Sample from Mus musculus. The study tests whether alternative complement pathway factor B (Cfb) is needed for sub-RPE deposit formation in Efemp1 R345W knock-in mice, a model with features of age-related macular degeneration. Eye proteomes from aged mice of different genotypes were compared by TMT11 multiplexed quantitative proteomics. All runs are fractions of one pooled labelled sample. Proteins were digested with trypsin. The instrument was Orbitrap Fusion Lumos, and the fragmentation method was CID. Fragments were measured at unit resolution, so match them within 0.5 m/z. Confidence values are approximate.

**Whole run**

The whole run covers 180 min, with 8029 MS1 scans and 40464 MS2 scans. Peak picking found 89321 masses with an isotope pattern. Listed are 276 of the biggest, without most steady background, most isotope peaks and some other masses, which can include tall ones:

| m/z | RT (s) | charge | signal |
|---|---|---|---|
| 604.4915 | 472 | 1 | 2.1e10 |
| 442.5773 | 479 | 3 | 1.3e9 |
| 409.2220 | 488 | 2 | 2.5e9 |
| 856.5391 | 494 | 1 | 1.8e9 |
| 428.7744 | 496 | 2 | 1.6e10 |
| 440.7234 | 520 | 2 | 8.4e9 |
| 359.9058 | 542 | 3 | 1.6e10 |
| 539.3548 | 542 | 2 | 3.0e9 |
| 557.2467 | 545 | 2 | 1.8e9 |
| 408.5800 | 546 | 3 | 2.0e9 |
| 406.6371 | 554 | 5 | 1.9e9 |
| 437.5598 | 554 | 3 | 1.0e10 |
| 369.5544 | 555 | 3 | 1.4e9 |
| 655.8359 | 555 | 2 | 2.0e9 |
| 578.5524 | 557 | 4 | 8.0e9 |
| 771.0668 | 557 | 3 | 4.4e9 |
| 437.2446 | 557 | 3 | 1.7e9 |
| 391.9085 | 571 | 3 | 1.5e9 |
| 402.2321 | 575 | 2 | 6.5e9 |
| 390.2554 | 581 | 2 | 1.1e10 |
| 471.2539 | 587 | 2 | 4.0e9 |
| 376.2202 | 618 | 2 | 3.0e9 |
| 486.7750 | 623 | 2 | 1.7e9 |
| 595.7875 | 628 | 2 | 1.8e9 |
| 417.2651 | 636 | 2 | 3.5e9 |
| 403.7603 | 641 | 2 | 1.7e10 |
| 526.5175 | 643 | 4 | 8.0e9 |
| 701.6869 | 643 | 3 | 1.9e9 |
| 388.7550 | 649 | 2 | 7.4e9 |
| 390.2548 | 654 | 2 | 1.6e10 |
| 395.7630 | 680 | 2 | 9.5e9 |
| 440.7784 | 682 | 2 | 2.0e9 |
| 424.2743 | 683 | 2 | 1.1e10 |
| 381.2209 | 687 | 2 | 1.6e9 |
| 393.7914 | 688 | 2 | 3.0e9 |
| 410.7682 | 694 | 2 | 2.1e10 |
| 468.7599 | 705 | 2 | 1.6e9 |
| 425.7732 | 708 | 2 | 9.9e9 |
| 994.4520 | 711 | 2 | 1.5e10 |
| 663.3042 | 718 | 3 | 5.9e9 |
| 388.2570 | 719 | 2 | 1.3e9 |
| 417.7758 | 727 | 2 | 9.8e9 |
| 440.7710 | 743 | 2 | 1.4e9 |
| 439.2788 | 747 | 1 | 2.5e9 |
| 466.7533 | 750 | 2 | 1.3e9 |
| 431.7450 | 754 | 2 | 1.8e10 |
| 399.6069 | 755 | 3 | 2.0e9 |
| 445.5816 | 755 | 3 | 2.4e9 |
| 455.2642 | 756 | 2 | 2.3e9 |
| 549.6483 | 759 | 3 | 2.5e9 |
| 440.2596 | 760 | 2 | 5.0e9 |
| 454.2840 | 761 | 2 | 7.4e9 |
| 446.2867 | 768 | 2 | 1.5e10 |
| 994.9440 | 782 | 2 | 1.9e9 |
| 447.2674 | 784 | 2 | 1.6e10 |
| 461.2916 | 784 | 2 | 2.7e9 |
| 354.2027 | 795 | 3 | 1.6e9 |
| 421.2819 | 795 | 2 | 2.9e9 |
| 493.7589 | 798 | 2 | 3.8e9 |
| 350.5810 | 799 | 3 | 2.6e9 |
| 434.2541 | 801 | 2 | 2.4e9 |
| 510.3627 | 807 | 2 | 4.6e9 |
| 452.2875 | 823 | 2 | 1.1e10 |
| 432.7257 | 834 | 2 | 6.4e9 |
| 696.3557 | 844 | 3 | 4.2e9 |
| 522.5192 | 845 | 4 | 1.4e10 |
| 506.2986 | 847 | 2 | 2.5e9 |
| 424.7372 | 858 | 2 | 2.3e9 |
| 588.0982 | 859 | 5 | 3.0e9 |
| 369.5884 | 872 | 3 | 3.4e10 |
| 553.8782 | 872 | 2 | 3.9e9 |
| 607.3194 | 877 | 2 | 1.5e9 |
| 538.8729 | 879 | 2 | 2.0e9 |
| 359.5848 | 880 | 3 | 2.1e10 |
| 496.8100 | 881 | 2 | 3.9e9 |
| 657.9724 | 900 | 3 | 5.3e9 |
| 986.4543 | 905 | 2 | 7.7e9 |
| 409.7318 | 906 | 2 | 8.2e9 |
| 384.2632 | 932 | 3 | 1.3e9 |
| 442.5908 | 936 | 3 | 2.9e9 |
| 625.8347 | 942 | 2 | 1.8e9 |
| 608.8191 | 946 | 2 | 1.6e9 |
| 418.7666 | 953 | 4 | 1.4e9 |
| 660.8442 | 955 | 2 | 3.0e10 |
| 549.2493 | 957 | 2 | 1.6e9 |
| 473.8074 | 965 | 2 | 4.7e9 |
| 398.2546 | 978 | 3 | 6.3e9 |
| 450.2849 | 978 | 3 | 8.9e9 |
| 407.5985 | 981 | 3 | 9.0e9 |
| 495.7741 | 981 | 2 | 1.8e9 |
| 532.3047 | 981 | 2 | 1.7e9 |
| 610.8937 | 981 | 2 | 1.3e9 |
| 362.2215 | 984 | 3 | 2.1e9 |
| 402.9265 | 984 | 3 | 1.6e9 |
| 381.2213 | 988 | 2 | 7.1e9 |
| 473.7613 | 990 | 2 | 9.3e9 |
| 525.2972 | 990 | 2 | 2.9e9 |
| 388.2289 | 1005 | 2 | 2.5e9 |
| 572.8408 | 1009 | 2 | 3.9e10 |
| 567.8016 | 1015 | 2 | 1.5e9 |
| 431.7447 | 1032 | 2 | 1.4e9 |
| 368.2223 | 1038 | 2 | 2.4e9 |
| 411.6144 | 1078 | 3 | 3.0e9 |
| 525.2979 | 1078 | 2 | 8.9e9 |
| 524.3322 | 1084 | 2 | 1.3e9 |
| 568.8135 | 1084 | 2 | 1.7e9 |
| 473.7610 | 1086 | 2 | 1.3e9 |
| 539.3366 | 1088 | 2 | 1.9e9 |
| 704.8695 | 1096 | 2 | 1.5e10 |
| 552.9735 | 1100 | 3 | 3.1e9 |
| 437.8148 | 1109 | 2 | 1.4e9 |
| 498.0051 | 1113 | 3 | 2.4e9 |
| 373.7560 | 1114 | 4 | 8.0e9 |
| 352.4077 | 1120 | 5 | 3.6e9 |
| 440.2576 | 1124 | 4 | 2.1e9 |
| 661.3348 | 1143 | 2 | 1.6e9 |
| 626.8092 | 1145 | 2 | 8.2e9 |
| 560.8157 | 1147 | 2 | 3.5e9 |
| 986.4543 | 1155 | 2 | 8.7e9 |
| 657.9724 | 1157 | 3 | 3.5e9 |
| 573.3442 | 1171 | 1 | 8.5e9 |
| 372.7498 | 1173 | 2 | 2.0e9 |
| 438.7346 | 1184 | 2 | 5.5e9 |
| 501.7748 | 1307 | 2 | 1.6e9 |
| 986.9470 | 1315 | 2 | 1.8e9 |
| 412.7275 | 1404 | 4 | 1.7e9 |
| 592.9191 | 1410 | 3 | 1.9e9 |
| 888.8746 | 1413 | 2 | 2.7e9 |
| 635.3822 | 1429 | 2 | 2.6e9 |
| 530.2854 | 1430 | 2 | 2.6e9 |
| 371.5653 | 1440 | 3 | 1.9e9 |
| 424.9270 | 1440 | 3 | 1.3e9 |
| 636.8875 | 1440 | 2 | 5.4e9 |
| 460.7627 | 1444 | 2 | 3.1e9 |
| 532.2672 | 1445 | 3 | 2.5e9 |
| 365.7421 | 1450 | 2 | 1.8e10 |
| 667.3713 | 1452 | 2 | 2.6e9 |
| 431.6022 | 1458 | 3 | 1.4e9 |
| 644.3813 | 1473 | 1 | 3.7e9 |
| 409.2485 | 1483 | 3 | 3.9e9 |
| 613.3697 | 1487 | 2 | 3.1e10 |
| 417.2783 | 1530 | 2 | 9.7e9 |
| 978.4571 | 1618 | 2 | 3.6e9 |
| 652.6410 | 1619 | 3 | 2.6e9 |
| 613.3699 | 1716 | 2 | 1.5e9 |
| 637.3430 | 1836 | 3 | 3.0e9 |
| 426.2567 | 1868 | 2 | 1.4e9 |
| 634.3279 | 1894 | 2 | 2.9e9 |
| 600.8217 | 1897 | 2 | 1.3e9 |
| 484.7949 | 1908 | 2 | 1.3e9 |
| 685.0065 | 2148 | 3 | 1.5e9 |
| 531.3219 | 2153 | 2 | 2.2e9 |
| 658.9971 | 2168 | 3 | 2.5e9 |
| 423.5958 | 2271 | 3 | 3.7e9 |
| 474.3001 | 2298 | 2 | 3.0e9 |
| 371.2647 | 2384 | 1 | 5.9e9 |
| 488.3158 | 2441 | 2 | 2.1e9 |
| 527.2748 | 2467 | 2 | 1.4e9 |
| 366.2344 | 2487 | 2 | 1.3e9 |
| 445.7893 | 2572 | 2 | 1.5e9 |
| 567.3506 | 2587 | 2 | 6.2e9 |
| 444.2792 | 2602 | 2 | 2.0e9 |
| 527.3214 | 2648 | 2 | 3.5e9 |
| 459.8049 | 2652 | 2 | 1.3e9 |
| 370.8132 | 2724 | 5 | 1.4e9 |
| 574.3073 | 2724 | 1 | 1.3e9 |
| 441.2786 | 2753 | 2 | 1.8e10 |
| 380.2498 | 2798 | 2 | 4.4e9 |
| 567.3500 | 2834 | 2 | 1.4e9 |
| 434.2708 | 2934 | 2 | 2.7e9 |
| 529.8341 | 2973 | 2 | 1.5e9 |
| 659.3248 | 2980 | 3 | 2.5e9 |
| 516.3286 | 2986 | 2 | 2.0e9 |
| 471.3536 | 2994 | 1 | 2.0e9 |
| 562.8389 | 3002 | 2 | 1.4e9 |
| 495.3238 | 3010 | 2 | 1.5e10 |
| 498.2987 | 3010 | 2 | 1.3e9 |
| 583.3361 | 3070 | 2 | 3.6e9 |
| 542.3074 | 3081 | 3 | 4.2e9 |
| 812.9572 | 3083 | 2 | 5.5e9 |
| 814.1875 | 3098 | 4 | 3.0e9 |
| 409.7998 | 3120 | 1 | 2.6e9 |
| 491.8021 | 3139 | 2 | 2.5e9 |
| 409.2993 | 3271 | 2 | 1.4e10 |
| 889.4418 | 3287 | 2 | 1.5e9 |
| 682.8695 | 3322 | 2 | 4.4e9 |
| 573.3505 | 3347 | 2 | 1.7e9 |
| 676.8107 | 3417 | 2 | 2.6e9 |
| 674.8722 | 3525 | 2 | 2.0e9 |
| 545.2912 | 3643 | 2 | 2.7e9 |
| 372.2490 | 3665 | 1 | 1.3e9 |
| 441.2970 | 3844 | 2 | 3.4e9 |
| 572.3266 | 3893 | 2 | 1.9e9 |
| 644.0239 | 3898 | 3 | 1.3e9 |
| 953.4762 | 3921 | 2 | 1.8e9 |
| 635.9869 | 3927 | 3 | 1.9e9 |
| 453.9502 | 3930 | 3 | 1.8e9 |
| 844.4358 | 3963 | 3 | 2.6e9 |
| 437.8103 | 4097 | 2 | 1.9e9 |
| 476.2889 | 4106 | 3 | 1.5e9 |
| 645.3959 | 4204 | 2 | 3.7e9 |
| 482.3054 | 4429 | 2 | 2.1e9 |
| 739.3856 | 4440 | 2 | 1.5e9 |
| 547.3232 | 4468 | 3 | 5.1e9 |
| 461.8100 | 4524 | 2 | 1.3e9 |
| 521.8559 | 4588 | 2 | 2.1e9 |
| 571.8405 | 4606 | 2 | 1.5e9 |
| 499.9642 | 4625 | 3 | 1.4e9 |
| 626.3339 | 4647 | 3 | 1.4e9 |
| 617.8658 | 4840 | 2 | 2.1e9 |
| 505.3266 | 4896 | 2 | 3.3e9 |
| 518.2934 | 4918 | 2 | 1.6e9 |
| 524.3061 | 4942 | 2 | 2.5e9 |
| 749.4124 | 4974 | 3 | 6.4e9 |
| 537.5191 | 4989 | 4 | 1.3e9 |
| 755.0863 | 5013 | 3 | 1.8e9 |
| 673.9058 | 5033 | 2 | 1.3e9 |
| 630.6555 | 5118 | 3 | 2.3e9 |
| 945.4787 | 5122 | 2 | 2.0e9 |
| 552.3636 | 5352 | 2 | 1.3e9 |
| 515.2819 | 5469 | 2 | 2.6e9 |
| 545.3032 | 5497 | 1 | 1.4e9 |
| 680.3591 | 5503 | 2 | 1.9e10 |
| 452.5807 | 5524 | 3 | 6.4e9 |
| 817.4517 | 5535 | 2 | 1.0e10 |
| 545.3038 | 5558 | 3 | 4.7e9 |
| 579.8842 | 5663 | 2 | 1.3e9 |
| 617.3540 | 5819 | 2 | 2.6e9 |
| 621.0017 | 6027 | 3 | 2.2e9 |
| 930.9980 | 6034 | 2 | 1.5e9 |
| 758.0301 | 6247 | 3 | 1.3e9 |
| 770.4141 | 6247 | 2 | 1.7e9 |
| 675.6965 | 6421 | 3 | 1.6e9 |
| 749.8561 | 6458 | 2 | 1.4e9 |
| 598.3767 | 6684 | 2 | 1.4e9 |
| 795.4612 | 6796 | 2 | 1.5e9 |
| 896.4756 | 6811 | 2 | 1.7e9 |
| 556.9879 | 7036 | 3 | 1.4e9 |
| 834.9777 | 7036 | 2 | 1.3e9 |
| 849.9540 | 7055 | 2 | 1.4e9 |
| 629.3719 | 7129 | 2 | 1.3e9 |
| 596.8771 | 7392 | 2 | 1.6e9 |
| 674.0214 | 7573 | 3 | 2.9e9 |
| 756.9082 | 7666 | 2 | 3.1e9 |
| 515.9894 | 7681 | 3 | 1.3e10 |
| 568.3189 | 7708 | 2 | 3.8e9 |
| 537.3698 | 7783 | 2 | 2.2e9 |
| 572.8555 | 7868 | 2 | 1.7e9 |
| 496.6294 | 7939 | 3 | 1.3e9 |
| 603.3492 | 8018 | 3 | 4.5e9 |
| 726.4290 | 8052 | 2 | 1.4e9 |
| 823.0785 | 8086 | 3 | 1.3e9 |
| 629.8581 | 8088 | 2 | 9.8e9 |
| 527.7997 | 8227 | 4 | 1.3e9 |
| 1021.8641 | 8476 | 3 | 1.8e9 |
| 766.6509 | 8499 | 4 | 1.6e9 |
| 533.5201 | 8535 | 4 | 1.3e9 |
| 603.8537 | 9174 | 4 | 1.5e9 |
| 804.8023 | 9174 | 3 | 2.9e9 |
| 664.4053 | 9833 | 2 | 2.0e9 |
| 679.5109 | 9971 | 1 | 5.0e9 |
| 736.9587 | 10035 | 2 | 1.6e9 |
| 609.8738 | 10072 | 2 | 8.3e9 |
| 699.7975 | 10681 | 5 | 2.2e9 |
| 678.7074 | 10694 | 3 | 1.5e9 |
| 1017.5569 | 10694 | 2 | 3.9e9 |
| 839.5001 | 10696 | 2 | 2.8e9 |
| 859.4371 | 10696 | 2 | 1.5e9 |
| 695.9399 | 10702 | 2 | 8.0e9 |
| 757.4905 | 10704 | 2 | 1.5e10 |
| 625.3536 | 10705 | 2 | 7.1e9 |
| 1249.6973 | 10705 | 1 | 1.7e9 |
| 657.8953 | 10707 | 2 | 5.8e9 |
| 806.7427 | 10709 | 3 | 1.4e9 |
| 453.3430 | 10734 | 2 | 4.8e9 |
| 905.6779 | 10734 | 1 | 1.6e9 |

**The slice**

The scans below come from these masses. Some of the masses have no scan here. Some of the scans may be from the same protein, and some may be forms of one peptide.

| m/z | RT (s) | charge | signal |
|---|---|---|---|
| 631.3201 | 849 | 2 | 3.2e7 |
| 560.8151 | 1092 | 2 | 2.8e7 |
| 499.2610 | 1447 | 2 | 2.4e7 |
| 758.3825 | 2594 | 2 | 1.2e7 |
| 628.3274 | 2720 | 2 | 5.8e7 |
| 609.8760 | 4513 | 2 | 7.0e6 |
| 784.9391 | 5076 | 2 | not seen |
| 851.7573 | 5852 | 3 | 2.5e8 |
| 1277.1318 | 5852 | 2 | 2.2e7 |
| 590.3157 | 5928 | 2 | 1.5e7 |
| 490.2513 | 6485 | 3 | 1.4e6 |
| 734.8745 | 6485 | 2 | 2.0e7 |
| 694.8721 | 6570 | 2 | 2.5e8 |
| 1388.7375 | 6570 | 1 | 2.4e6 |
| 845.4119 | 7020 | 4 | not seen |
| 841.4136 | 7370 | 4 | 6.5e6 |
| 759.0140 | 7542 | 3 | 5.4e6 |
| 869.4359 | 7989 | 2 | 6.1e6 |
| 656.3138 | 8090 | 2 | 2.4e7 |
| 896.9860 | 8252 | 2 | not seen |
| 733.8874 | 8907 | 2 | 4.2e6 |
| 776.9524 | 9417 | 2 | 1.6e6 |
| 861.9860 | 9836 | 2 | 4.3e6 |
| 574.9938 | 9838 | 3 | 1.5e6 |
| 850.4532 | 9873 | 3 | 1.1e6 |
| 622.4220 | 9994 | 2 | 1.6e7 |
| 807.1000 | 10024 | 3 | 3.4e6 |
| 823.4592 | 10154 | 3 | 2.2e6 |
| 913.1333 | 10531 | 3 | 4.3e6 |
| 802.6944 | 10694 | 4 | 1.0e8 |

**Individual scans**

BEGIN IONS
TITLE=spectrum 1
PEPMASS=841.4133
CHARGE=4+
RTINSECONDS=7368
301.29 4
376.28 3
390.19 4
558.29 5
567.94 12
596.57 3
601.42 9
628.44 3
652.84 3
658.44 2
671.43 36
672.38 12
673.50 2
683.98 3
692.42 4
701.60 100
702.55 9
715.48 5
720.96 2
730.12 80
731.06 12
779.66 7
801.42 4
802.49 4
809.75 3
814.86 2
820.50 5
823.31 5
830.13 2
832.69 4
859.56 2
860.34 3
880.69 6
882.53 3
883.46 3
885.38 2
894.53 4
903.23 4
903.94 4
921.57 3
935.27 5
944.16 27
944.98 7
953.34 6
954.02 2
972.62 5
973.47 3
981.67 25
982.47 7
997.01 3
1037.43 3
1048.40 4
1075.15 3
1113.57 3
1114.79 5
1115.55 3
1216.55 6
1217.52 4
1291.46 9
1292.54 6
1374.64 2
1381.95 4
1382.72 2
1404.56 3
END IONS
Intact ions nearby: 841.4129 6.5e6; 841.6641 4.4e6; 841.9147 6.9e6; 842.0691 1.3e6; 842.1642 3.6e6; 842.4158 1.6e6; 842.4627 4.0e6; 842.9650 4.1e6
Proposed peptides:
#1 [TMT6plex]-C[Carbamidomethyl]PALPNAC[Carbamidomethyl]TC[Carbamidomethyl]TQDSVGPP[Oxidation]GPPGPAGGPGAK[TMT6plex], probability 85%
Fragment assignments: 701.60 [y14++], 730.12 [y15++], 671.43 [b4], 944.16 [b15-H2O++], 981.67 [b16++], 567.94 [y11++], 672.38 [b4 isotope], 601.42 [y4], 779.66 [y16++], 880.69 [y18++], 558.29 [b3], 715.48 [y6], 390.19 [b1], 301.29 [y4++], 883.46 [y8], 882.53 [b6], 376.28 [y1], 1113.57 [b8], 1075.15 [y21++], 1374.64 [b10], 658.44 [y5]

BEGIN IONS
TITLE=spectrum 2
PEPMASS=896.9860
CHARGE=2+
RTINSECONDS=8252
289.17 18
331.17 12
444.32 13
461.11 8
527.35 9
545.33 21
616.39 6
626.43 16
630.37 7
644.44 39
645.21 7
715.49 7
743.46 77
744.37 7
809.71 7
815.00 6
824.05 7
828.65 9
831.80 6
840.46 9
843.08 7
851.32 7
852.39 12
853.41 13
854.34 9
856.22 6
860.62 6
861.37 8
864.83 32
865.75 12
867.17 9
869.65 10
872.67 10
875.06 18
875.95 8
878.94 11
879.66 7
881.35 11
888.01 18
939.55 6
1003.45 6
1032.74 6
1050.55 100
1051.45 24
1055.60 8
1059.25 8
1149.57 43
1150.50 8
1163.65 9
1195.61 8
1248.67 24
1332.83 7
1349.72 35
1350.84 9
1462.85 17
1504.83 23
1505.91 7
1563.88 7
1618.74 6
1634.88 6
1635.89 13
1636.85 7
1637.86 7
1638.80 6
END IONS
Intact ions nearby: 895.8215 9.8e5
Proposed peptides:
#1 [TMT6plex]-TITVVPVYTEGDGGR, probability 99%
Fragment assignments: 1050.55 [y10], 743.46 [b5], 1149.57 [y11], 644.44 [b4], 1349.72 [y13], 1248.67 [y12], 1051.45 [y10 isotope], 1504.83 [b12], 545.33 [b3], 289.17 [y3], 888.01 [prec-H2O++], 1462.85 [y14], 626.43 [b4-H2O], 444.32 [b2], 331.17 [b1], 1350.84 [y13 isotope], 854.34 [y8], 527.35 [b3-H2O], 840.46 [b6], 461.11 [y5], 1150.50 [y11 isotope], 715.49 [a5], 1332.83 [b10], 744.37 [b5 isotope], 1505.91 [b12 isotope], 939.55 [b7], 1618.74 [b14], 616.39 [a4]

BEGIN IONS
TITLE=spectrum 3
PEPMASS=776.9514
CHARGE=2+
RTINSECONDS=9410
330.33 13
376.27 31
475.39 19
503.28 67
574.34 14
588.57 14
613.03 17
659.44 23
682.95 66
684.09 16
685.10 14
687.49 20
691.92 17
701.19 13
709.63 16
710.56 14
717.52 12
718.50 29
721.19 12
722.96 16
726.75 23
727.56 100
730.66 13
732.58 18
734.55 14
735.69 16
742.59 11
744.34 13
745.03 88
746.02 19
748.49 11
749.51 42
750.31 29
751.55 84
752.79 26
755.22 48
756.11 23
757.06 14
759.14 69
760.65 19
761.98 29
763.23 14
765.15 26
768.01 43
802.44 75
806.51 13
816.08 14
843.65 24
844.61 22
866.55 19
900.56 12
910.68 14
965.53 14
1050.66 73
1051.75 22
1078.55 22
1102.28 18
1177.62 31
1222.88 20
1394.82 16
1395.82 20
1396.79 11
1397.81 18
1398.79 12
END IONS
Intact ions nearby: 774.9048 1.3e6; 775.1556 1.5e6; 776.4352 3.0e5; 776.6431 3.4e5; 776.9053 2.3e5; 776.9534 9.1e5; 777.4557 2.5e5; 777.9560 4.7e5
Proposed peptides:
#1 [TMT6plex]-TGDAIDYLVK[TMT6plex], probability 99%
Fragment assignments: 751.55 [y4], 802.44 [b6], 1050.66 [y7], 503.28 [b3], 768.01 [prec-H2O++], 1177.62 [b9], 376.27 [y1], 659.44 [a5], 1051.75 [y7 isotope], 1078.55 [b8], 687.49 [b5], 866.55 [y5], 475.39 [y2], 588.57 [y3], 965.53 [b7], 574.34 [b4]

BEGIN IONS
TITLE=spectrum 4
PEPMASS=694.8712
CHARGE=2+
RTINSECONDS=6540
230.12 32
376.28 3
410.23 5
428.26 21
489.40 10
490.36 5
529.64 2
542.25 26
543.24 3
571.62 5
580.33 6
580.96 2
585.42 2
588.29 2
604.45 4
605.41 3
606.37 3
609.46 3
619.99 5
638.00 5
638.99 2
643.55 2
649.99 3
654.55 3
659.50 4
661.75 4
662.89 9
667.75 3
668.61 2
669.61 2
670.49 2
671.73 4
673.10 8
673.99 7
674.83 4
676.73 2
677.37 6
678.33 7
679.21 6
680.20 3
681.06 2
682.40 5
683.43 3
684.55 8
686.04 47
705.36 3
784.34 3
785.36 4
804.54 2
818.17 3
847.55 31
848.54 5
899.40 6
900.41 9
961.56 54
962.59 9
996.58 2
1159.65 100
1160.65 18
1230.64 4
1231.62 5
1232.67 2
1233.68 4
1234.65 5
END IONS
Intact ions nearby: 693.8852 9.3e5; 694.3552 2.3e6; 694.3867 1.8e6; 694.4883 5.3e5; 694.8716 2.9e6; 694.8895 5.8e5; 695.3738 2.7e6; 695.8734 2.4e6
Proposed peptides:
#1 [TMT6plex]-NIQVYNPTPN, probability 99%
Fragment assignments: 1159.65 [b8], 961.56 [b6], 686.04 [prec-H2O++], 230.12 [y2], 847.55 [b5], 542.25 [y5], 428.26 [y4], 1160.65 [b8 isotope], 962.59 [b6 isotope], 684.55 [b4], 410.23 [y4-H2O], 848.54 [b5 isotope], 543.24 [y5 isotope], 705.36 [y6], 585.42 [b3], 804.54 [y7]

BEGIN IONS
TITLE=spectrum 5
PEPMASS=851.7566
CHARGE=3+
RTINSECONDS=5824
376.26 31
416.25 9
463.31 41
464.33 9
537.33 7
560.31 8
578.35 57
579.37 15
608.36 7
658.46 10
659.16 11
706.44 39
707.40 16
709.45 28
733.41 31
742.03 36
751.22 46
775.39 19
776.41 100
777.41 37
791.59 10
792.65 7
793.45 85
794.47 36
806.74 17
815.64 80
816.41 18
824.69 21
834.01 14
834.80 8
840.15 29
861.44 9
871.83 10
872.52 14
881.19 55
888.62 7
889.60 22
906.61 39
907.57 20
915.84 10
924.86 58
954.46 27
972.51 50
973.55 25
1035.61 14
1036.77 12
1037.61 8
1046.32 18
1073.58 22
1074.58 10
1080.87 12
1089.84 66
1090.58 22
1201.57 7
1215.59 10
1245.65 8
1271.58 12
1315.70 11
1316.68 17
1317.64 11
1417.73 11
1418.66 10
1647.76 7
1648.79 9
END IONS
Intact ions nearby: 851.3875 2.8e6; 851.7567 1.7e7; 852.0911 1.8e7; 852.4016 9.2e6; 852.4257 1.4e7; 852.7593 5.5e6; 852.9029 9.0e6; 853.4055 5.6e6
Proposed peptides:
#1 [TMT6plex]-SSGEGEPVTGDATTELSQDSK[TMT6plex], probability 99%
Fragment assignments: 776.41 [b6], 793.45 [y5], 815.64 [b15-H2O++], 1089.84 [b20++], 924.86 [b17++], 578.35 [y3], 881.19 [b16++], 972.51 [b8], 463.31 [y2], 706.44 [y4], 906.61 [y6], 777.41 [b6 isotope], 794.47 [y5 isotope], 376.26 [y1], 709.45 [b13++], 954.46 [b8-H2O or y16++], 973.55 [b8 isotope], 889.60 [y15++], 1073.58 [b9], 824.69 [b15++], 907.57 [y6 isotope], 775.39 [y5-H2O], 1046.32 [b19++], 1316.68 [b12], 707.40 [y4 isotope], 579.37 [y3 isotope], 1035.61 [y7], 1036.77 [y7 isotope], 1417.73 [b13], 1317.64 [b12 isotope], 659.16 [b12++], 791.59 [y13++], 1418.66 [b13 isotope], 1074.58 [b9 isotope], 1648.79 [b15 isotope], 464.33 [y2 isotope], 1245.65 [b11], 560.31 [y3-H2O], 537.33 [b9++], 888.62 [y6-H2O], 1647.76 [b15]

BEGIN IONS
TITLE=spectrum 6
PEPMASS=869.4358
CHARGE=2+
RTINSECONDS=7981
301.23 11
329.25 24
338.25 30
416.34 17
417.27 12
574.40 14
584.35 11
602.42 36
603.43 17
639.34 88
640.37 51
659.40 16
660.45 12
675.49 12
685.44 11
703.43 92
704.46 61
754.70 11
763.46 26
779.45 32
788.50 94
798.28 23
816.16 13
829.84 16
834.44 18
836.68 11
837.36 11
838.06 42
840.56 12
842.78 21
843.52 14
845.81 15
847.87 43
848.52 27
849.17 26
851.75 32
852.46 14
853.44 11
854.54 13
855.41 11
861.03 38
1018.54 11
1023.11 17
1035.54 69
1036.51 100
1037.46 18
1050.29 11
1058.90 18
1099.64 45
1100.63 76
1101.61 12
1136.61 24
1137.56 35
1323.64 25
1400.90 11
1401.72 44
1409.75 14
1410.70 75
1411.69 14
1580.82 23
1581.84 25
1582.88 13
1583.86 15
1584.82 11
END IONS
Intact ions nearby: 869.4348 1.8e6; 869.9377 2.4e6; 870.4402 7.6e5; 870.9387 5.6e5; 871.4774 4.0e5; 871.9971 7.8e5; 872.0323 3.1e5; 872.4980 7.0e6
Proposed peptides:
#1 [TMT6plex]-VSWTPPSDSVDRY, probability 99%
Fragment assignments: 703.43 [b4], 639.34 [y5], 1035.54 [y9], 1099.64 [b8], 602.42 [b3], 338.25 [y2], 329.25 [b1], 1136.61 [y10], 416.34 [b2], 603.43 [b3 isotope], 1409.75 [y12], 574.40 [a3], 675.49 [a4], 301.23 [a1], 685.44 [b4-H2O], 584.35 [b3-H2O], 1018.54 [y9-NH3]

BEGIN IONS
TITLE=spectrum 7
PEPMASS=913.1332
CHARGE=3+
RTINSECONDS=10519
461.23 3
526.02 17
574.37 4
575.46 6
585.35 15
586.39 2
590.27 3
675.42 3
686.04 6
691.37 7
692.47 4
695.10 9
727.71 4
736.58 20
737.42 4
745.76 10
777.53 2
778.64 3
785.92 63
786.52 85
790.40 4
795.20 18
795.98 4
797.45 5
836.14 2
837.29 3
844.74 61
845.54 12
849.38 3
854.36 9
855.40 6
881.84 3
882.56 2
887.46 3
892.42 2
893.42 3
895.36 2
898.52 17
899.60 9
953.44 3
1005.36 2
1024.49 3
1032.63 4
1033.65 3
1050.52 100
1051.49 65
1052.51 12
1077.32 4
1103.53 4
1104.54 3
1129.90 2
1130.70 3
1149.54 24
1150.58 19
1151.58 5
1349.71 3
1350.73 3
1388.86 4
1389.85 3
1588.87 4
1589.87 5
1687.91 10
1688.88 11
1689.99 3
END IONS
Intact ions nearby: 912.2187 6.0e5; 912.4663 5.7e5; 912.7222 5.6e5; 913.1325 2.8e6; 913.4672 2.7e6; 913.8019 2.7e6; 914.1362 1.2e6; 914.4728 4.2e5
Against scan 2, this peptide measures about 944.42 Da heavier. Recurring here: scan 2's y5, y8, y10, y11 and y13. Moved by the same mass: that scan's b2 to 1388.86 (b10 here), b4 to 1588.87 (b12 here), b5 to 1687.91 (b13 here).
Proposed peptides:
#1 [TMT6plex]-NLQPDTP[Oxidation]YTITVVPVYTEGDGGR, probability 65%
Fragment assignments: 1050.52 [y10], 1051.49 [y10 isotope], 785.92 [b12-H2O++], 844.74 [b13++], 1149.54 [y11], 736.58 [b11-H2O++], 1150.58 [y11 isotope], 795.20 [b12++], 898.52 [b6], 526.02 [y10++], 585.35 [b3], 1688.88 [b13 isotope], 745.76 [b11++], 1687.91 [b13], 899.60 [b6 isotope], 854.36 [y8], 695.10 [b10++], 691.37 [y7], 575.46 [y11++], 855.40 [y8 isotope], 797.45 [b5], 1588.87 [b12], 692.47 [y7 isotope], 1388.86 [b10], 1349.71 [y13], 1389.85 [b10 isotope], 461.23 [y5], 953.44 [y9], 590.27 [y6], 1350.73 [y13 isotope], 675.42 [y13++], 837.29 [y8-NH3], 586.39 [b3 isotope]

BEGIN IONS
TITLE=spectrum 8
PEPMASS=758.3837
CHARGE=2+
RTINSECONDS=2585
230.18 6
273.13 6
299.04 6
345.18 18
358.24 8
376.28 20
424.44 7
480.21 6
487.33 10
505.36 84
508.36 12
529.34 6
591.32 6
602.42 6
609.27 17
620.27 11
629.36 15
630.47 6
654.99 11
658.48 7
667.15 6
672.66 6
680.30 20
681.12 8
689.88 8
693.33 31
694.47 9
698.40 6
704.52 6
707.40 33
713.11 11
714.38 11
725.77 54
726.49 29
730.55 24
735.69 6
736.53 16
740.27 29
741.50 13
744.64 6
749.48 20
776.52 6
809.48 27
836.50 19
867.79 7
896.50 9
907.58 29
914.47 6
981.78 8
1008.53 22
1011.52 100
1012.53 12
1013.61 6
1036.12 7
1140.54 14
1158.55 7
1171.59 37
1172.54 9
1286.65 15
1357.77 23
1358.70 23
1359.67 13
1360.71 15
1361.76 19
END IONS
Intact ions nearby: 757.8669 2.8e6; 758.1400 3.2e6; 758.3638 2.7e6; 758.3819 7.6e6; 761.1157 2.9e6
Proposed peptides:
#1 [TMT6plex]-DYTAESDEK[TMT6plex], probability 99%
Fragment assignments: 1011.52 [b7], 505.36 [y2], 1171.59 [y8], 707.40 [y4], 907.58 [y6], 809.48 [b5], 1008.53 [y7], 680.30 [b4], 376.28 [y1], 749.48 [prec-H2O++], 836.50 [y5], 345.18 [b1], 609.27 [b3], 1140.54 [b8], 1012.53 [b7 isotope], 508.36 [b2], 620.27 [y3], 487.33 [y2-H2O], 896.50 [b6], 1172.54 [y8 isotope], 358.24 [y1-H2O], 681.12 [b4 isotope], 480.21 [a2], 591.32 [b3-H2O], 602.42 [y3-H2O]

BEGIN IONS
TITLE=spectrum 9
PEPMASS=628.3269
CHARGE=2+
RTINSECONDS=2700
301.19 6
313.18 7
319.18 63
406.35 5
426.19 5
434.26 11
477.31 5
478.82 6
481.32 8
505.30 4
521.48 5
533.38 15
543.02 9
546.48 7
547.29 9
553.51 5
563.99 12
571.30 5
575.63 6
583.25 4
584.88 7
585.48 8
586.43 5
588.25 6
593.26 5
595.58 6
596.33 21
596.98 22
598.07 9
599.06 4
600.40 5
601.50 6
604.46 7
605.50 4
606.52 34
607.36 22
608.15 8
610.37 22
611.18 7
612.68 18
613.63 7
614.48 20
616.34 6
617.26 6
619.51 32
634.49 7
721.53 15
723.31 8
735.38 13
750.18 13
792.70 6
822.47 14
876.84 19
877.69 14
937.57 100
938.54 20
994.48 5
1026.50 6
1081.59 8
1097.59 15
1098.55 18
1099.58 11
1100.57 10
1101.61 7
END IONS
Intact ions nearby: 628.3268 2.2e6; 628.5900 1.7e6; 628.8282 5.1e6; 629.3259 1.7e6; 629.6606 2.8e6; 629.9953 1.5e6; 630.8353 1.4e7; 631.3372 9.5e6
Proposed peptides:
#1 [TMT6plex]-GFVTSTDGSR, probability 99%
Fragment assignments: 937.57 [b7], 319.18 [y3], 606.52 [a4], 619.51 [prec-H2O++], 938.54 [b7 isotope], 721.53 [b5], 533.38 [b3], 822.47 [y8 or b6], 434.26 [y4 or b2], 723.31 [y7], 1081.59 [b9], 634.49 [b4], 616.34 [b4-H2O], 301.19 [y3-H2O], 406.35 [a2], 994.48 [b8], 505.30 [a3]

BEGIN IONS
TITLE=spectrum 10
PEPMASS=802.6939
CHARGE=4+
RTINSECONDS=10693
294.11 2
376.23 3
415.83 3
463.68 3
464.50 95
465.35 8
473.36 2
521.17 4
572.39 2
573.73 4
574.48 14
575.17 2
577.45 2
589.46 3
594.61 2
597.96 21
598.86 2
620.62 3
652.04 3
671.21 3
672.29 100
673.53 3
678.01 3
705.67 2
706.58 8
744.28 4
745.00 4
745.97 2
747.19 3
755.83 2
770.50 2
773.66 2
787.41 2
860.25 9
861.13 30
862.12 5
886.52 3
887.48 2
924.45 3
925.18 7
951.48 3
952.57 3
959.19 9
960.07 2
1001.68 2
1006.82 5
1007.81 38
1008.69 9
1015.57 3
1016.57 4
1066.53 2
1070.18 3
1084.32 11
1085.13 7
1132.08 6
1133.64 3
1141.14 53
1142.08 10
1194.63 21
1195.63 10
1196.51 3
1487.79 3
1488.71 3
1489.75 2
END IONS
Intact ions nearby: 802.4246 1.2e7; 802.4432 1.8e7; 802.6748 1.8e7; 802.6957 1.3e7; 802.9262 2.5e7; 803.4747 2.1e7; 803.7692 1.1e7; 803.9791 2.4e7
Proposed peptides:
#1 [TMT6plex]-SLFSSAENEPPVPLVGNW[Trp->Kynurenin]RPPQPVK[TMT6plex], probability 35%
Fragment assignments: 672.29 [y16+++], 1007.81 [y16++], 861.13 [y13++], 1194.63 [b9], 597.96 [b9++], 574.48 [y13+++], 1195.63 [b9 isotope], 959.19 [y15++], 706.58 [y10++], 744.28 [b12++], 951.48 [b7], 1487.79 [b12], 1488.71 [b12 isotope], 678.01 [y9++], 376.23 [y1], 952.57 [b7 isotope], 577.45 [b3], 572.39 [y3]

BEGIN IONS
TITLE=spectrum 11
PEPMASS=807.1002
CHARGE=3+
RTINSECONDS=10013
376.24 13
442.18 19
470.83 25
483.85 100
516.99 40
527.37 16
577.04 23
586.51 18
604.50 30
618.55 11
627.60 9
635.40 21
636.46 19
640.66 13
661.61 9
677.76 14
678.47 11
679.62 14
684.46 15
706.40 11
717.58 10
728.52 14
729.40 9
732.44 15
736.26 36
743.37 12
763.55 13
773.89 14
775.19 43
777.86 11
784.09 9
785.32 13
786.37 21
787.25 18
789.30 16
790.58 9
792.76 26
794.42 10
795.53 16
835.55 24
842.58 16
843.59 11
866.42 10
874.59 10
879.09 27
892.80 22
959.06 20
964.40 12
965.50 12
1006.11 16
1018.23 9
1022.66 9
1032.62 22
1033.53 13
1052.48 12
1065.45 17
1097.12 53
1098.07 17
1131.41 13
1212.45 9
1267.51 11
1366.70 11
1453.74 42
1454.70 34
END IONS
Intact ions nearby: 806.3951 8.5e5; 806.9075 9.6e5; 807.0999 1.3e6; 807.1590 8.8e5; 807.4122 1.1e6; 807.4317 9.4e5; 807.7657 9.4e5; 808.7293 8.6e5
Proposed peptides:
#1 [TMT6plex]-RVPAPTN[Deamidated]LQFTEVTPESFR, probability 90%
Fragment assignments: 483.85 [b7++], 1453.74 [y12], 736.26 [y6], 1454.70 [y12 isotope], 604.50 [b9++], 835.55 [y7 or y14++], 635.40 [y5], 1065.45 [y9], 842.58 [b13++], 1006.11 [b16++], 732.44 [b5-H2O], 728.52 [b11++], 677.76 [b10++], 785.32 [y13++], 964.40 [y8], 1212.45 [y10]

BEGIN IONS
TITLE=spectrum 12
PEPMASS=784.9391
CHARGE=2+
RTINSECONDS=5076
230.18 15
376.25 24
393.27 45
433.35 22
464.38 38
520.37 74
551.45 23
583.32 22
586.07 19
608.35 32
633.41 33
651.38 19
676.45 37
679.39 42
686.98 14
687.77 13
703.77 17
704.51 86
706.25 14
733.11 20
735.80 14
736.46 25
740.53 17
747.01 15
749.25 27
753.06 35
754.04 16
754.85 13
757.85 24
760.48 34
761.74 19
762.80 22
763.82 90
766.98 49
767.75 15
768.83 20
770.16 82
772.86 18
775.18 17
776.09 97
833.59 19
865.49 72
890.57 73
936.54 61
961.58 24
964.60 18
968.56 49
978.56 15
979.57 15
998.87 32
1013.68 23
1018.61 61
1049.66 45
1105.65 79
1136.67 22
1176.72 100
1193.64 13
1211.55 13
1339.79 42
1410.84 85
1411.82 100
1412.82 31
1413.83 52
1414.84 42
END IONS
Proposed peptides:
#1 [TMT6plex]-YASGAGEALSGK[TMT6plex], probability 99%
Fragment assignments: 1176.72 [y11], 776.09 [prec-H2O++], 704.51 [y5], 1105.65 [y10], 520.37 [y3], 890.57 [y7], 865.49 [b7], 1018.61 [y9], 936.54 [b8], 393.27 [b1], 1049.66 [b9], 679.39 [b5], 464.38 [b2], 633.41 [y4], 608.35 [b4], 736.46 [b6], 961.58 [y8], 376.25 [y1], 551.45 [b3], 1136.67 [b10], 433.35 [y2], 833.59 [y6], 651.38 [a5], 1193.64 [b11]

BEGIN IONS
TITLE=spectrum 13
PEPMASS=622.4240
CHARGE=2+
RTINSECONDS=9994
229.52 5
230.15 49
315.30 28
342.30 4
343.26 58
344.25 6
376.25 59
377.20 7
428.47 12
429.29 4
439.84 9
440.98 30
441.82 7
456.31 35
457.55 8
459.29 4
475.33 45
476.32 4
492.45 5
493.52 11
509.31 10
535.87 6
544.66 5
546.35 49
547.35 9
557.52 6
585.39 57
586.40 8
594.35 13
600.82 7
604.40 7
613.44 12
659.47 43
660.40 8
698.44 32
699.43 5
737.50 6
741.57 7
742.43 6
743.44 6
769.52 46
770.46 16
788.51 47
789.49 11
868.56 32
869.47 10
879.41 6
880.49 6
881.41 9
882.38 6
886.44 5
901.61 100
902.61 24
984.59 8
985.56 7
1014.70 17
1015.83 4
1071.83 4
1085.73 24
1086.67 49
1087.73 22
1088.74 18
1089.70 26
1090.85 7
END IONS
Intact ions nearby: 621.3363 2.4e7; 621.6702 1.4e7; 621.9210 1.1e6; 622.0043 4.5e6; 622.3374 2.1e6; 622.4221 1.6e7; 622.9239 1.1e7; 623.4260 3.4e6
Proposed peptides:
#1 [TMT6plex]-IIELAVK[TMT6plex], probability 99%
Fragment assignments: 901.61 [y6], 376.25 [y1], 343.26 [b1], 585.39 [b3], 546.35 [y3], 788.51 [y5], 769.52 [b5], 475.33 [y2], 659.47 [y4], 456.31 [b2], 698.44 [b4], 868.56 [b6], 315.30 [a1], 902.61 [y6 isotope], 428.47 [a2], 613.44 [prec-H2O++], 789.49 [y5 isotope], 869.47 [b6 isotope], 547.35 [y3 isotope], 586.40 [b3 isotope], 660.40 [y4 isotope], 741.57 [a5], 377.20 [y1 isotope], 557.52 [a3], 699.43 [b4 isotope], 476.32 [y2 isotope]

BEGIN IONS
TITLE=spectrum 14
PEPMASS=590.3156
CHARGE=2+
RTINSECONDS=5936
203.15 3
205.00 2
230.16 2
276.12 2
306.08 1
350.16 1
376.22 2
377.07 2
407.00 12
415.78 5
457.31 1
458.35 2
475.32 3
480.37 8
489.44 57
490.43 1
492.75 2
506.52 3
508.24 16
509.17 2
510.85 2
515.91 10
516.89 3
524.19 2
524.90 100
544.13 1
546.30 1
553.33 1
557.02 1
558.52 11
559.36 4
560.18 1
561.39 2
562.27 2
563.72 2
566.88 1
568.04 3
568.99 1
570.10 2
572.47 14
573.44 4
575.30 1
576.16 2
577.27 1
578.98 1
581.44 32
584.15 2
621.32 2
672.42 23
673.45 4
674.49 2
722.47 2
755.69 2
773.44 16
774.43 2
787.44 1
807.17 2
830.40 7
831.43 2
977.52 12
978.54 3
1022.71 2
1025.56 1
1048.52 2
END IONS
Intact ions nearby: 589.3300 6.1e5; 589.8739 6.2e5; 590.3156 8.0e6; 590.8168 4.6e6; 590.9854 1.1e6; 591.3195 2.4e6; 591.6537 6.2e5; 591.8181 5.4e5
Proposed peptides:
#1 [TMT6plex]-GGNTLTGM[Oxidation]AL, probability 99%
Fragment assignments: 581.44 [prec-H2O++], 672.42 [b5], 773.44 [b6], 508.24 [y5], 977.52 [b8], 830.40 [b7], 673.45 [b5 isotope], 978.54 [b8 isotope], 203.15 [y2], 774.43 [b6 isotope], 458.35 [b3], 1048.52 [b9], 509.17 [y5 isotope], 621.32 [y6], 831.43 [b7 isotope]

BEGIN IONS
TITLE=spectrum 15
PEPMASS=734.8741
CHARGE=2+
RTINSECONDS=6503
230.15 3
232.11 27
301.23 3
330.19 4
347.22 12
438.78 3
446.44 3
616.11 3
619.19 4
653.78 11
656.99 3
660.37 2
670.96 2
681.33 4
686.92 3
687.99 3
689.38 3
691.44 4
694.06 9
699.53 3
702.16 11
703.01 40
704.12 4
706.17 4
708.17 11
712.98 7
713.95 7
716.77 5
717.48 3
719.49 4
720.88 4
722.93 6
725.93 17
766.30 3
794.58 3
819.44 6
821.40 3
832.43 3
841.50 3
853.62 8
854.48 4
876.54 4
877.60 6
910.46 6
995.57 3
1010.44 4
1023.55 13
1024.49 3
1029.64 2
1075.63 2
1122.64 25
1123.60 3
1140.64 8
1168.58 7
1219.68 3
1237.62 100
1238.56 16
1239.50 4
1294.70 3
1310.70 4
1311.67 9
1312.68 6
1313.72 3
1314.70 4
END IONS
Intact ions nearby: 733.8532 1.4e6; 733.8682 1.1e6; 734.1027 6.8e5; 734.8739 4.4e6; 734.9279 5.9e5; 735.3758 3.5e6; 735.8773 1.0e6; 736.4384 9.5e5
Proposed peptides:
#1 [TMT6plex]-AGTC[Carbamidomethyl]FSGLVN[Deamidated]GR, probability 99%
Fragment assignments: 1237.62 [b10], 232.11 [y2], 1122.64 [b9], 725.93 [prec-H2O++], 1238.56 [b10 isotope], 1023.55 [b8], 347.22 [y3], 1168.58 [y11], 910.46 [b7], 1010.44 [y9], 766.30 [b5], 1294.70 [b11], 1123.60 [b9 isotope], 1219.68 [b10-H2O], 1024.49 [b8 isotope], 995.57 [a8], 832.43 [y8-H2O], 301.23 [b1]

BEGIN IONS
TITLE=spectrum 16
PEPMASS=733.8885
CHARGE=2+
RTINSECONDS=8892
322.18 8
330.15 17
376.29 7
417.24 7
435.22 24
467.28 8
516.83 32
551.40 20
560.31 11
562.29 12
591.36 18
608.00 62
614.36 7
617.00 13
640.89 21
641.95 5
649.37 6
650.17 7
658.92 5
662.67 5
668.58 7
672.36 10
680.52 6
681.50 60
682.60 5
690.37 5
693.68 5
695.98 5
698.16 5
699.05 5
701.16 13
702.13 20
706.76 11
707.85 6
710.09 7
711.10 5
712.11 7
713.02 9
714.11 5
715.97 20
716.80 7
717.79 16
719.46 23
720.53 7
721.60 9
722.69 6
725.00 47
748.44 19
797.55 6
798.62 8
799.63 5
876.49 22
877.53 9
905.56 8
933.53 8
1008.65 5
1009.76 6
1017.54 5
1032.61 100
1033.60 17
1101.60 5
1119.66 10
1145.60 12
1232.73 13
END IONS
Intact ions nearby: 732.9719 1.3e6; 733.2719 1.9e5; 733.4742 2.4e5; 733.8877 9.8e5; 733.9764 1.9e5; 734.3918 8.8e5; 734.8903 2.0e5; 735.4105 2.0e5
Proposed peptides:
#1 [TMT6plex]-NFASVQGVSLES, probability 99%
Fragment assignments: 1032.61 [b8], 725.00 [prec-H2O++], 435.22 [y4], 719.46 [y7], 876.49 [b6], 748.44 [b5], 591.36 [y6], 330.15 [y3-H2O], 1033.60 [b8 isotope], 1232.73 [b10], 562.29 [b3], 1119.66 [b9], 877.53 [b6 isotope], 933.53 [b7], 417.24 [y4-H2O], 649.37 [b4], 1101.60 [b9-H2O]

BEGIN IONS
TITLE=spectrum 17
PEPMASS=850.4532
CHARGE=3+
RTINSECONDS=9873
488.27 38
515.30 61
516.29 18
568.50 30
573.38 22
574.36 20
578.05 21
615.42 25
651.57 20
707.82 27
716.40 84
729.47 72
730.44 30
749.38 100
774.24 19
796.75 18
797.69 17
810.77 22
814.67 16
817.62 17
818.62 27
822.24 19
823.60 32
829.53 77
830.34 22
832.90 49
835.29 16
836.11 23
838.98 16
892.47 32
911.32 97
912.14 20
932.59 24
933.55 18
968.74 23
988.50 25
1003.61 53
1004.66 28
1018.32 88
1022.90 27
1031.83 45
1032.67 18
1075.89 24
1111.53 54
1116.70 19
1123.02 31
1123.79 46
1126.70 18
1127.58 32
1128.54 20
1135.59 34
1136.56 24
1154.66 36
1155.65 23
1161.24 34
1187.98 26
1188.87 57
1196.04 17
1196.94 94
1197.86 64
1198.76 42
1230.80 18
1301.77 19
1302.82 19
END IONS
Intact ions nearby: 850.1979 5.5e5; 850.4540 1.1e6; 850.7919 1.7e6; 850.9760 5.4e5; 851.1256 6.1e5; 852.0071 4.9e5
Proposed peptides:
#1 [TMT6plex]-VADVDYNELANIASK[TMT6plex]PSER, probability 90%
Fragment assignments: 911.32 [y14++], 1018.32 [y16++], 829.53 [y13++], 729.47 [b5], 515.30 [b3], 1111.53 [y18++], 1003.61 [y7], 1123.79 [b17++], 1031.83 [b15++], 488.27 [y4], 1135.59 [b8], 892.47 [b6], 730.44 [b5 isotope], 1004.66 [y7 isotope], 988.50 [b7-H2O], 932.59 [y6], 1075.89 [y17++], 1136.56 [b8 isotope], 968.74 [y15++], 651.57 [y10++ or b10-H2O++], 1301.77 [y10], 1302.82 [y10 isotope], 774.24 [b12++], 1116.70 [y8], 933.55 [y6 isotope], 516.29 [b3 isotope], 1230.80 [y9]

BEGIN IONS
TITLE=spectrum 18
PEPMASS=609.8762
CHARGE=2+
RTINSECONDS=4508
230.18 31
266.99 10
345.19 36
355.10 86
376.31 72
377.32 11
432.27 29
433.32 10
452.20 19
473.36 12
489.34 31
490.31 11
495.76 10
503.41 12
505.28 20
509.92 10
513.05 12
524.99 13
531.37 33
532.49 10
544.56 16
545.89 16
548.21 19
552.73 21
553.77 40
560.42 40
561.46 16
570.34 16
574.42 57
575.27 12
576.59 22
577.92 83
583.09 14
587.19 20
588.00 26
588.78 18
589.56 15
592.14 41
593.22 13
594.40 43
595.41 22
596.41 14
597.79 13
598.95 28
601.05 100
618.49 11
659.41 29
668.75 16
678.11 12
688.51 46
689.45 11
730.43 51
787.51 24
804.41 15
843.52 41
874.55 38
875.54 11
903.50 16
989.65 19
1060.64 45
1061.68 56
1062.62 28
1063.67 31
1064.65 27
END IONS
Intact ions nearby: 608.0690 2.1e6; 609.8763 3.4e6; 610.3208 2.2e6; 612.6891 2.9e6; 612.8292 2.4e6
Proposed peptides:
#1 [TMT6plex]-DSVQALK[TMT6plex], probability 99%
Fragment assignments: 601.05 [prec-H2O++], 376.31 [y1], 730.43 [b5], 688.51 [y4], 843.52 [b6], 560.42 [y3], 874.55 [y6], 345.19 [b1], 531.37 [b3], 489.34 [y2], 659.41 [b4], 432.27 [b2], 787.51 [y5], 561.46 [y3 isotope], 503.41 [a3], 875.54 [y6 isotope], 689.45 [y4 isotope], 377.32 [y1 isotope], 490.31 [y2 isotope], 532.49 [b3 isotope], 433.32 [b2 isotope]

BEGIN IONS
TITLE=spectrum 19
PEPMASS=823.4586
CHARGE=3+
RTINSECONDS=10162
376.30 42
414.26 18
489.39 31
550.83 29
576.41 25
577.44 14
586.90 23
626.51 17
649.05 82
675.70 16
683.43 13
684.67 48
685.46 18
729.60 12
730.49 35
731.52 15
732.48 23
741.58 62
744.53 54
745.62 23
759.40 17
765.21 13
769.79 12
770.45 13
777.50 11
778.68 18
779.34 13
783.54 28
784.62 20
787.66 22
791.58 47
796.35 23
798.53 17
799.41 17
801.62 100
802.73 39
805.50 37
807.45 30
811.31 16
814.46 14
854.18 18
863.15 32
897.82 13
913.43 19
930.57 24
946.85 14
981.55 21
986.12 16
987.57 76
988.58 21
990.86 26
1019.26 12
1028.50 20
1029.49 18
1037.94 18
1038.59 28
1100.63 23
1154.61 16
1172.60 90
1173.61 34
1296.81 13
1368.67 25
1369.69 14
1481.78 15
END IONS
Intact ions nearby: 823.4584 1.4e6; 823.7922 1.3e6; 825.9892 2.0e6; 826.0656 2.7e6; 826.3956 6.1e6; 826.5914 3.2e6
Proposed peptides:
#1 [TMT6plex]-ALPTATEDGSPVLGEGPASLK[TMT6plex], probability 99%
Fragment assignments: 801.62 [y6], 1172.60 [b10], 649.05 [y11++], 987.57 [y8], 741.58 [b13++], 744.53 [y5], 684.67 [b12++], 376.30 [y1], 802.73 [y6 isotope], 1173.61 [b10 isotope], 863.15 [b16++], 489.39 [y2], 550.83 [y9++], 783.54 [y6-H2O], 990.86 [b19++], 576.41 [y3], 1368.67 [b12], 930.57 [y7], 586.90 [b10++], 745.62 [y5 isotope], 1100.63 [y9], 732.48 [b13-H2O++], 988.58 [y8 isotope], 981.55 [b19-H2O++], 1028.50 [b8 or y19++], 414.26 [b2], 854.18 [b16-H2O++], 778.68 [y14++], 626.51 [b11-H2O++], 1154.61 [b10-H2O], 1481.78 [b13], 1369.69 [b12 isotope], 1296.81 [y11], 683.43 [b5], 1019.26 [y19-H2O++]

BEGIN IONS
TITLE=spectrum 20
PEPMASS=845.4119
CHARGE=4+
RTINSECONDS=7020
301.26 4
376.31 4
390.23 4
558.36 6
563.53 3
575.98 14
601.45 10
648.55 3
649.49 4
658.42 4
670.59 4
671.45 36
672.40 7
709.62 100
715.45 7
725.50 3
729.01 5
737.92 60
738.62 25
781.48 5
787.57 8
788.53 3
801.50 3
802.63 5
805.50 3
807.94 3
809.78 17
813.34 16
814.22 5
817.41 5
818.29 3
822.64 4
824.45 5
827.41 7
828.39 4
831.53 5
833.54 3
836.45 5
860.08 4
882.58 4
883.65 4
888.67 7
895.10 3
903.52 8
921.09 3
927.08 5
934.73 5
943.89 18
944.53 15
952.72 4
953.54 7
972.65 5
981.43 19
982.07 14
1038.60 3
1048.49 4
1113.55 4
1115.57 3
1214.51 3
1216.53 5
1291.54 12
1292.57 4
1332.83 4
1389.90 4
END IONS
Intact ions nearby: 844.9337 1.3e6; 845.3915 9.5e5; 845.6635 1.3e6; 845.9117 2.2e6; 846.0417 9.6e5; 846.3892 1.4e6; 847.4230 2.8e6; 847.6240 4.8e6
Compared with scan 1, this peptide measures about 15.99 Da heavier. Shared peaks include that scan's b8, b16++, y1, y4, y4++, y5, y6 and y8. Shifted by that mass, divided by the ion's charge: that scan's y11++ to 575.98, y14++ to 709.62, y15++ to 737.92, y16++ to 787.57, y18++ to 888.67.
Proposed peptides:
#1 [TMT6plex]-C[Carbamidomethyl]PALPNAC[Carbamidomethyl]TC[Carbamidomethyl]TQDSVGPP[Oxidation]GPP[Oxidation]GPAGGPGAK[TMT6plex], probability 60%
Fragment assignments: 709.62 [y14++], 737.92 [y15++], 671.45 [b4], 981.43 [b16++], 575.98 [y11++], 601.45 [y4], 787.57 [y16++], 903.52 [b14++], 672.40 [b4 isotope], 715.45 [y6], 953.54 [b7], 888.67 [y18++], 558.36 [b3], 952.72 [y19++], 1332.83 [b24++], 883.65 [y8], 658.42 [y5], 301.26 [y4++], 390.23 [b1], 882.58 [b6], 376.31 [y1], 1113.55 [b8]

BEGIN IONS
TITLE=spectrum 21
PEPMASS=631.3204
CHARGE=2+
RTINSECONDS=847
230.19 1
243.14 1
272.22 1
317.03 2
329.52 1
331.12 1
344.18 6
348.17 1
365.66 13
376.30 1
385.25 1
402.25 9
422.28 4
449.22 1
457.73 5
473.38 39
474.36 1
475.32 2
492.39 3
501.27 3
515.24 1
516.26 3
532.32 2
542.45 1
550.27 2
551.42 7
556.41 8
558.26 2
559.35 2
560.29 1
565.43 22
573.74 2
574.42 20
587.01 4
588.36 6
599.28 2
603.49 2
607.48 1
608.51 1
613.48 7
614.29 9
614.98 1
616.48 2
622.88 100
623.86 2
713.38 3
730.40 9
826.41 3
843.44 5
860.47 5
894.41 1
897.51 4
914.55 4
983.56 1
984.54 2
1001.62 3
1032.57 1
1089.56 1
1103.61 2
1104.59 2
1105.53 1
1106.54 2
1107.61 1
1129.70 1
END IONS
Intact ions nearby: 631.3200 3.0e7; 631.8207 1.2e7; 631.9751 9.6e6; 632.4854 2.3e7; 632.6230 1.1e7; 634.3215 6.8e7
Proposed peptides:
#1 [TMT6plex]-GDRGDIASQN, probability 99%
Fragment assignments: 565.43 [b9++], 365.66 [b5++], 730.40 [b5], 402.25 [b2], 556.41 [b9-H2O++], 860.47 [y8], 914.55 [b7], 897.51 [b7-NH3], 501.27 [b8++], 713.38 [b5-NH3], 1001.62 [b8], 826.41 [b6-NH3]

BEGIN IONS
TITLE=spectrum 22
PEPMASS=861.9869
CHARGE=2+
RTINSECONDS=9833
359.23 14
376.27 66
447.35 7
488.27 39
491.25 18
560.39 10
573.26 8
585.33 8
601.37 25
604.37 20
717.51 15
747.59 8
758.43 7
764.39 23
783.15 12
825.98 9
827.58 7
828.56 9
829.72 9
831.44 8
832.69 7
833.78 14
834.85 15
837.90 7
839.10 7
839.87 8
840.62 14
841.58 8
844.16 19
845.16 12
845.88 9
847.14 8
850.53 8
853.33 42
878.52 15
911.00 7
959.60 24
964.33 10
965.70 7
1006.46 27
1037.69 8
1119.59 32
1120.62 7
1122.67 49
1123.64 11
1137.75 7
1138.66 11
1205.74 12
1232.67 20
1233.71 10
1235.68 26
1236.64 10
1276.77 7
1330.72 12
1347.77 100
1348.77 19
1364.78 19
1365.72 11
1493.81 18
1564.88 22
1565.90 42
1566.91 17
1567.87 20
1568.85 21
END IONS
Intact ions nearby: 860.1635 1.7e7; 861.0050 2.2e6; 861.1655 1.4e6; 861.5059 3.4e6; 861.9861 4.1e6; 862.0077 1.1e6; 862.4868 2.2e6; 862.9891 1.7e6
Proposed peptides:
#1 [TMT6plex]-EEIYNQLLDK[TMT6plex], probability 99%
Fragment assignments: 1347.77 [b9], 376.27 [y1], 1122.67 [y7], 853.33 [prec-H2O++], 488.27 [b2], 1119.59 [b7], 1006.46 [b6], 1235.68 [y8], 601.37 [b3], 959.60 [y6], 764.39 [b4], 604.37 [y3], 1232.67 [b8], 1348.77 [b9 isotope], 1364.78 [y9], 491.25 [y2], 878.52 [b5], 717.51 [y4], 359.23 [b1], 1330.72 [b9-NH3], 1365.72 [y9 isotope], 1123.64 [y7 isotope], 1233.71 [b8 isotope], 1236.64 [y8 isotope], 828.56 [y5-NH3], 573.26 [a3], 850.53 [a5], 827.58 [y5-H2O], 1120.62 [b7 isotope]

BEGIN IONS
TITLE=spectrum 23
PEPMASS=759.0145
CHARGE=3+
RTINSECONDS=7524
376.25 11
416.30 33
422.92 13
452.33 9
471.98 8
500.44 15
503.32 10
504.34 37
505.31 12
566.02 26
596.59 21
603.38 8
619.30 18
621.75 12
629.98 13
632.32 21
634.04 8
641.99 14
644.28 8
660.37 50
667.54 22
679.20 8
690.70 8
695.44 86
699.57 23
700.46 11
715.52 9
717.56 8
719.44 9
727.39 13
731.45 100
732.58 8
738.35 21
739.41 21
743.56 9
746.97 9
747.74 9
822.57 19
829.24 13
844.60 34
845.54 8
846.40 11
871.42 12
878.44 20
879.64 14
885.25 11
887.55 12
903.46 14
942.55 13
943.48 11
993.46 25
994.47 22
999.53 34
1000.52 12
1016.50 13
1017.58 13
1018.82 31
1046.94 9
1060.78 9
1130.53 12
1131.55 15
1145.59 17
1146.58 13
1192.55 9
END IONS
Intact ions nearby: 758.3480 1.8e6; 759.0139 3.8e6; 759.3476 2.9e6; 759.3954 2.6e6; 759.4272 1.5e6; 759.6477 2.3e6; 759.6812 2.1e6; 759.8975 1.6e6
Proposed peptides:
#1 [TMT6plex]-NC[Carbamidomethyl]DVQGLEHDMDEINTR, probability 99%
Fragment assignments: 504.34 [b2], 999.53 [b7-NH3], 566.02 [y9++], 993.46 [y8], 699.57 [b10++], 632.32 [y5], 878.44 [y7], 822.57 [b12++], 619.30 [b3], 1145.59 [b8], 903.46 [b6], 641.99 [b9++], 1016.50 [b7], 1146.58 [b8 isotope], 1130.53 [y9], 505.31 [b2 isotope], 846.40 [b5], 503.32 [y4], 715.52 [y12++]

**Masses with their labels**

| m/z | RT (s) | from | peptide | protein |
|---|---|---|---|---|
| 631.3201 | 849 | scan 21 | [TMT6plex]-GDRGDIASQN | Col12a1 |
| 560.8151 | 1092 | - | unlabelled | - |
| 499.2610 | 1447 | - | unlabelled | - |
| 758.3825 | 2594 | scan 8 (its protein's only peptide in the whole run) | [TMT6plex]-DYTAESDEK[TMT6plex] | Gramd1b (or a close relative) (rests on one peptide) |
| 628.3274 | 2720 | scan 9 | [TMT6plex]-GFVTSTDGSR | Fbn2 |
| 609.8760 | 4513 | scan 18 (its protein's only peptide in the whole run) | [TMT6plex]-DSVQALK[TMT6plex] | Clec11a (rests on one peptide) |
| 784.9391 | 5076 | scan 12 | [TMT6plex]-YASGAGEALSGK[TMT6plex] | Col12a1 |
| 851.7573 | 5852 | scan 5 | [TMT6plex]-SSGEGEPVTGDATTELSQDSK[TMT6plex] | Col12a1 |
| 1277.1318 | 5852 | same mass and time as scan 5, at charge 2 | [TMT6plex]-SSGEGEPVTGDATTELSQDSK[TMT6plex] | Col12a1 |
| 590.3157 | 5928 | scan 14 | [TMT6plex]-GGNTLTGM[Oxidation]AL | Col12a1 |
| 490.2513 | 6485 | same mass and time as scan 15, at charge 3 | [TMT6plex]-AGTC[Carbamidomethyl]FSGLVN[Deamidated]GR | Fbn2 |
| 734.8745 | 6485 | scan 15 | [TMT6plex]-AGTC[Carbamidomethyl]FSGLVN[Deamidated]GR | Fbn2 |
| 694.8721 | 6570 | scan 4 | [TMT6plex]-NIQVYNPTPN | Col12a1 |
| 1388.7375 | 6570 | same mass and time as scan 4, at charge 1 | [TMT6plex]-NIQVYNPTPN | Col12a1 |
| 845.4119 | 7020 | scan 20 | [TMT6plex]-C[Carbamidomethyl]PALPNAC[Carbamidomethyl]TC[Carbamidomethyl]TQDSVGPP[Oxidation]GPP[Oxidation]GPAGGPGAK[TMT6plex] (uncertain) | Col12a1, if the peptide is right |
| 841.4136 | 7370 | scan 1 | [TMT6plex]-C[Carbamidomethyl]PALPNAC[Carbamidomethyl]TC[Carbamidomethyl]TQDSVGPP[Oxidation]GPPGPAGGPGAK[TMT6plex] | Col12a1 |
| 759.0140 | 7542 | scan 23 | [TMT6plex]-NC[Carbamidomethyl]DVQGLEHDMDEINTR | Macf1 |
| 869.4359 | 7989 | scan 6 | [TMT6plex]-VSWTPPSDSVDRY | Col12a1 |
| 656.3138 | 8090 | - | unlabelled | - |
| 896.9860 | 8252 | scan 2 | [TMT6plex]-TITVVPVYTEGDGGR | Col12a1 |
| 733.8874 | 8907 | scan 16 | [TMT6plex]-NFASVQGVSLES | Col12a1 |
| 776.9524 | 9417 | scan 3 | [TMT6plex]-TGDAIDYLVK[TMT6plex] | Col12a1 |
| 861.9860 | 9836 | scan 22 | [TMT6plex]-EEIYNQLLDK[TMT6plex] | Macf1 |
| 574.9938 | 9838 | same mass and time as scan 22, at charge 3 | [TMT6plex]-EEIYNQLLDK[TMT6plex] | Macf1 |
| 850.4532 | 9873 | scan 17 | [TMT6plex]-VADVDYNELANIASK[TMT6plex]PSER | Col12a1 |
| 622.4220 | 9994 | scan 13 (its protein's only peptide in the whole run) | [TMT6plex]-IIELAVK[TMT6plex] | Oxnad1 (rests on one peptide) |
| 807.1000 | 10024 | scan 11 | [TMT6plex]-RVPAPTN[Deamidated]LQFTEVTPESFR | Col12a1 |
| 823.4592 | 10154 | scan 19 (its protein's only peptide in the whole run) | [TMT6plex]-ALPTATEDGSPVLGEGPASLK[TMT6plex] | Adgra2 (rests on one peptide) |
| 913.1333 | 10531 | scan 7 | [TMT6plex]-NLQPDTP[Oxidation]YTITVVPVYTEGDGGR (uncertain) | Col12a1, if the peptide is right |
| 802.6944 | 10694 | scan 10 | [TMT6plex]-SLFSSAENEPPVPLVGNW[Trp->Kynurenin]RPPQPVK[TMT6plex] (only a guess) | Ca3, if the peptide is right |

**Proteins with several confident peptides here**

- Scans 1, 2, 3, 4, 5, 6, 11, 12, 14, 16, 17 and 21: 12 peptides of Collagen alpha-1(XII) chain (Col12a1, Q60847). These scans cover residues 219-228, 887-898, 980-1000, 1273-1282, 1403-1415, 1654-1672, 1912-1926, 1941-1950, 2462-2480, 2535-2546, 2734-2763 and 2895-2904 of its 3120 residues. Scans 7 and 20 may belong here too.
- Scans 9 and 15: 2 peptides of Fibrillin-2 (Fbn2, Q61555). These scans cover residues 348-357 and 363-374 of its 2907 residues.
- Scans 22 and 23: 2 peptides of Microtubule-actin cross-linking factor 1, isoforms 1/2/3/4 (Macf1, Q9QXZ0). These scans cover residues 5267-5283 and 6342-6351 of its 7354 residues.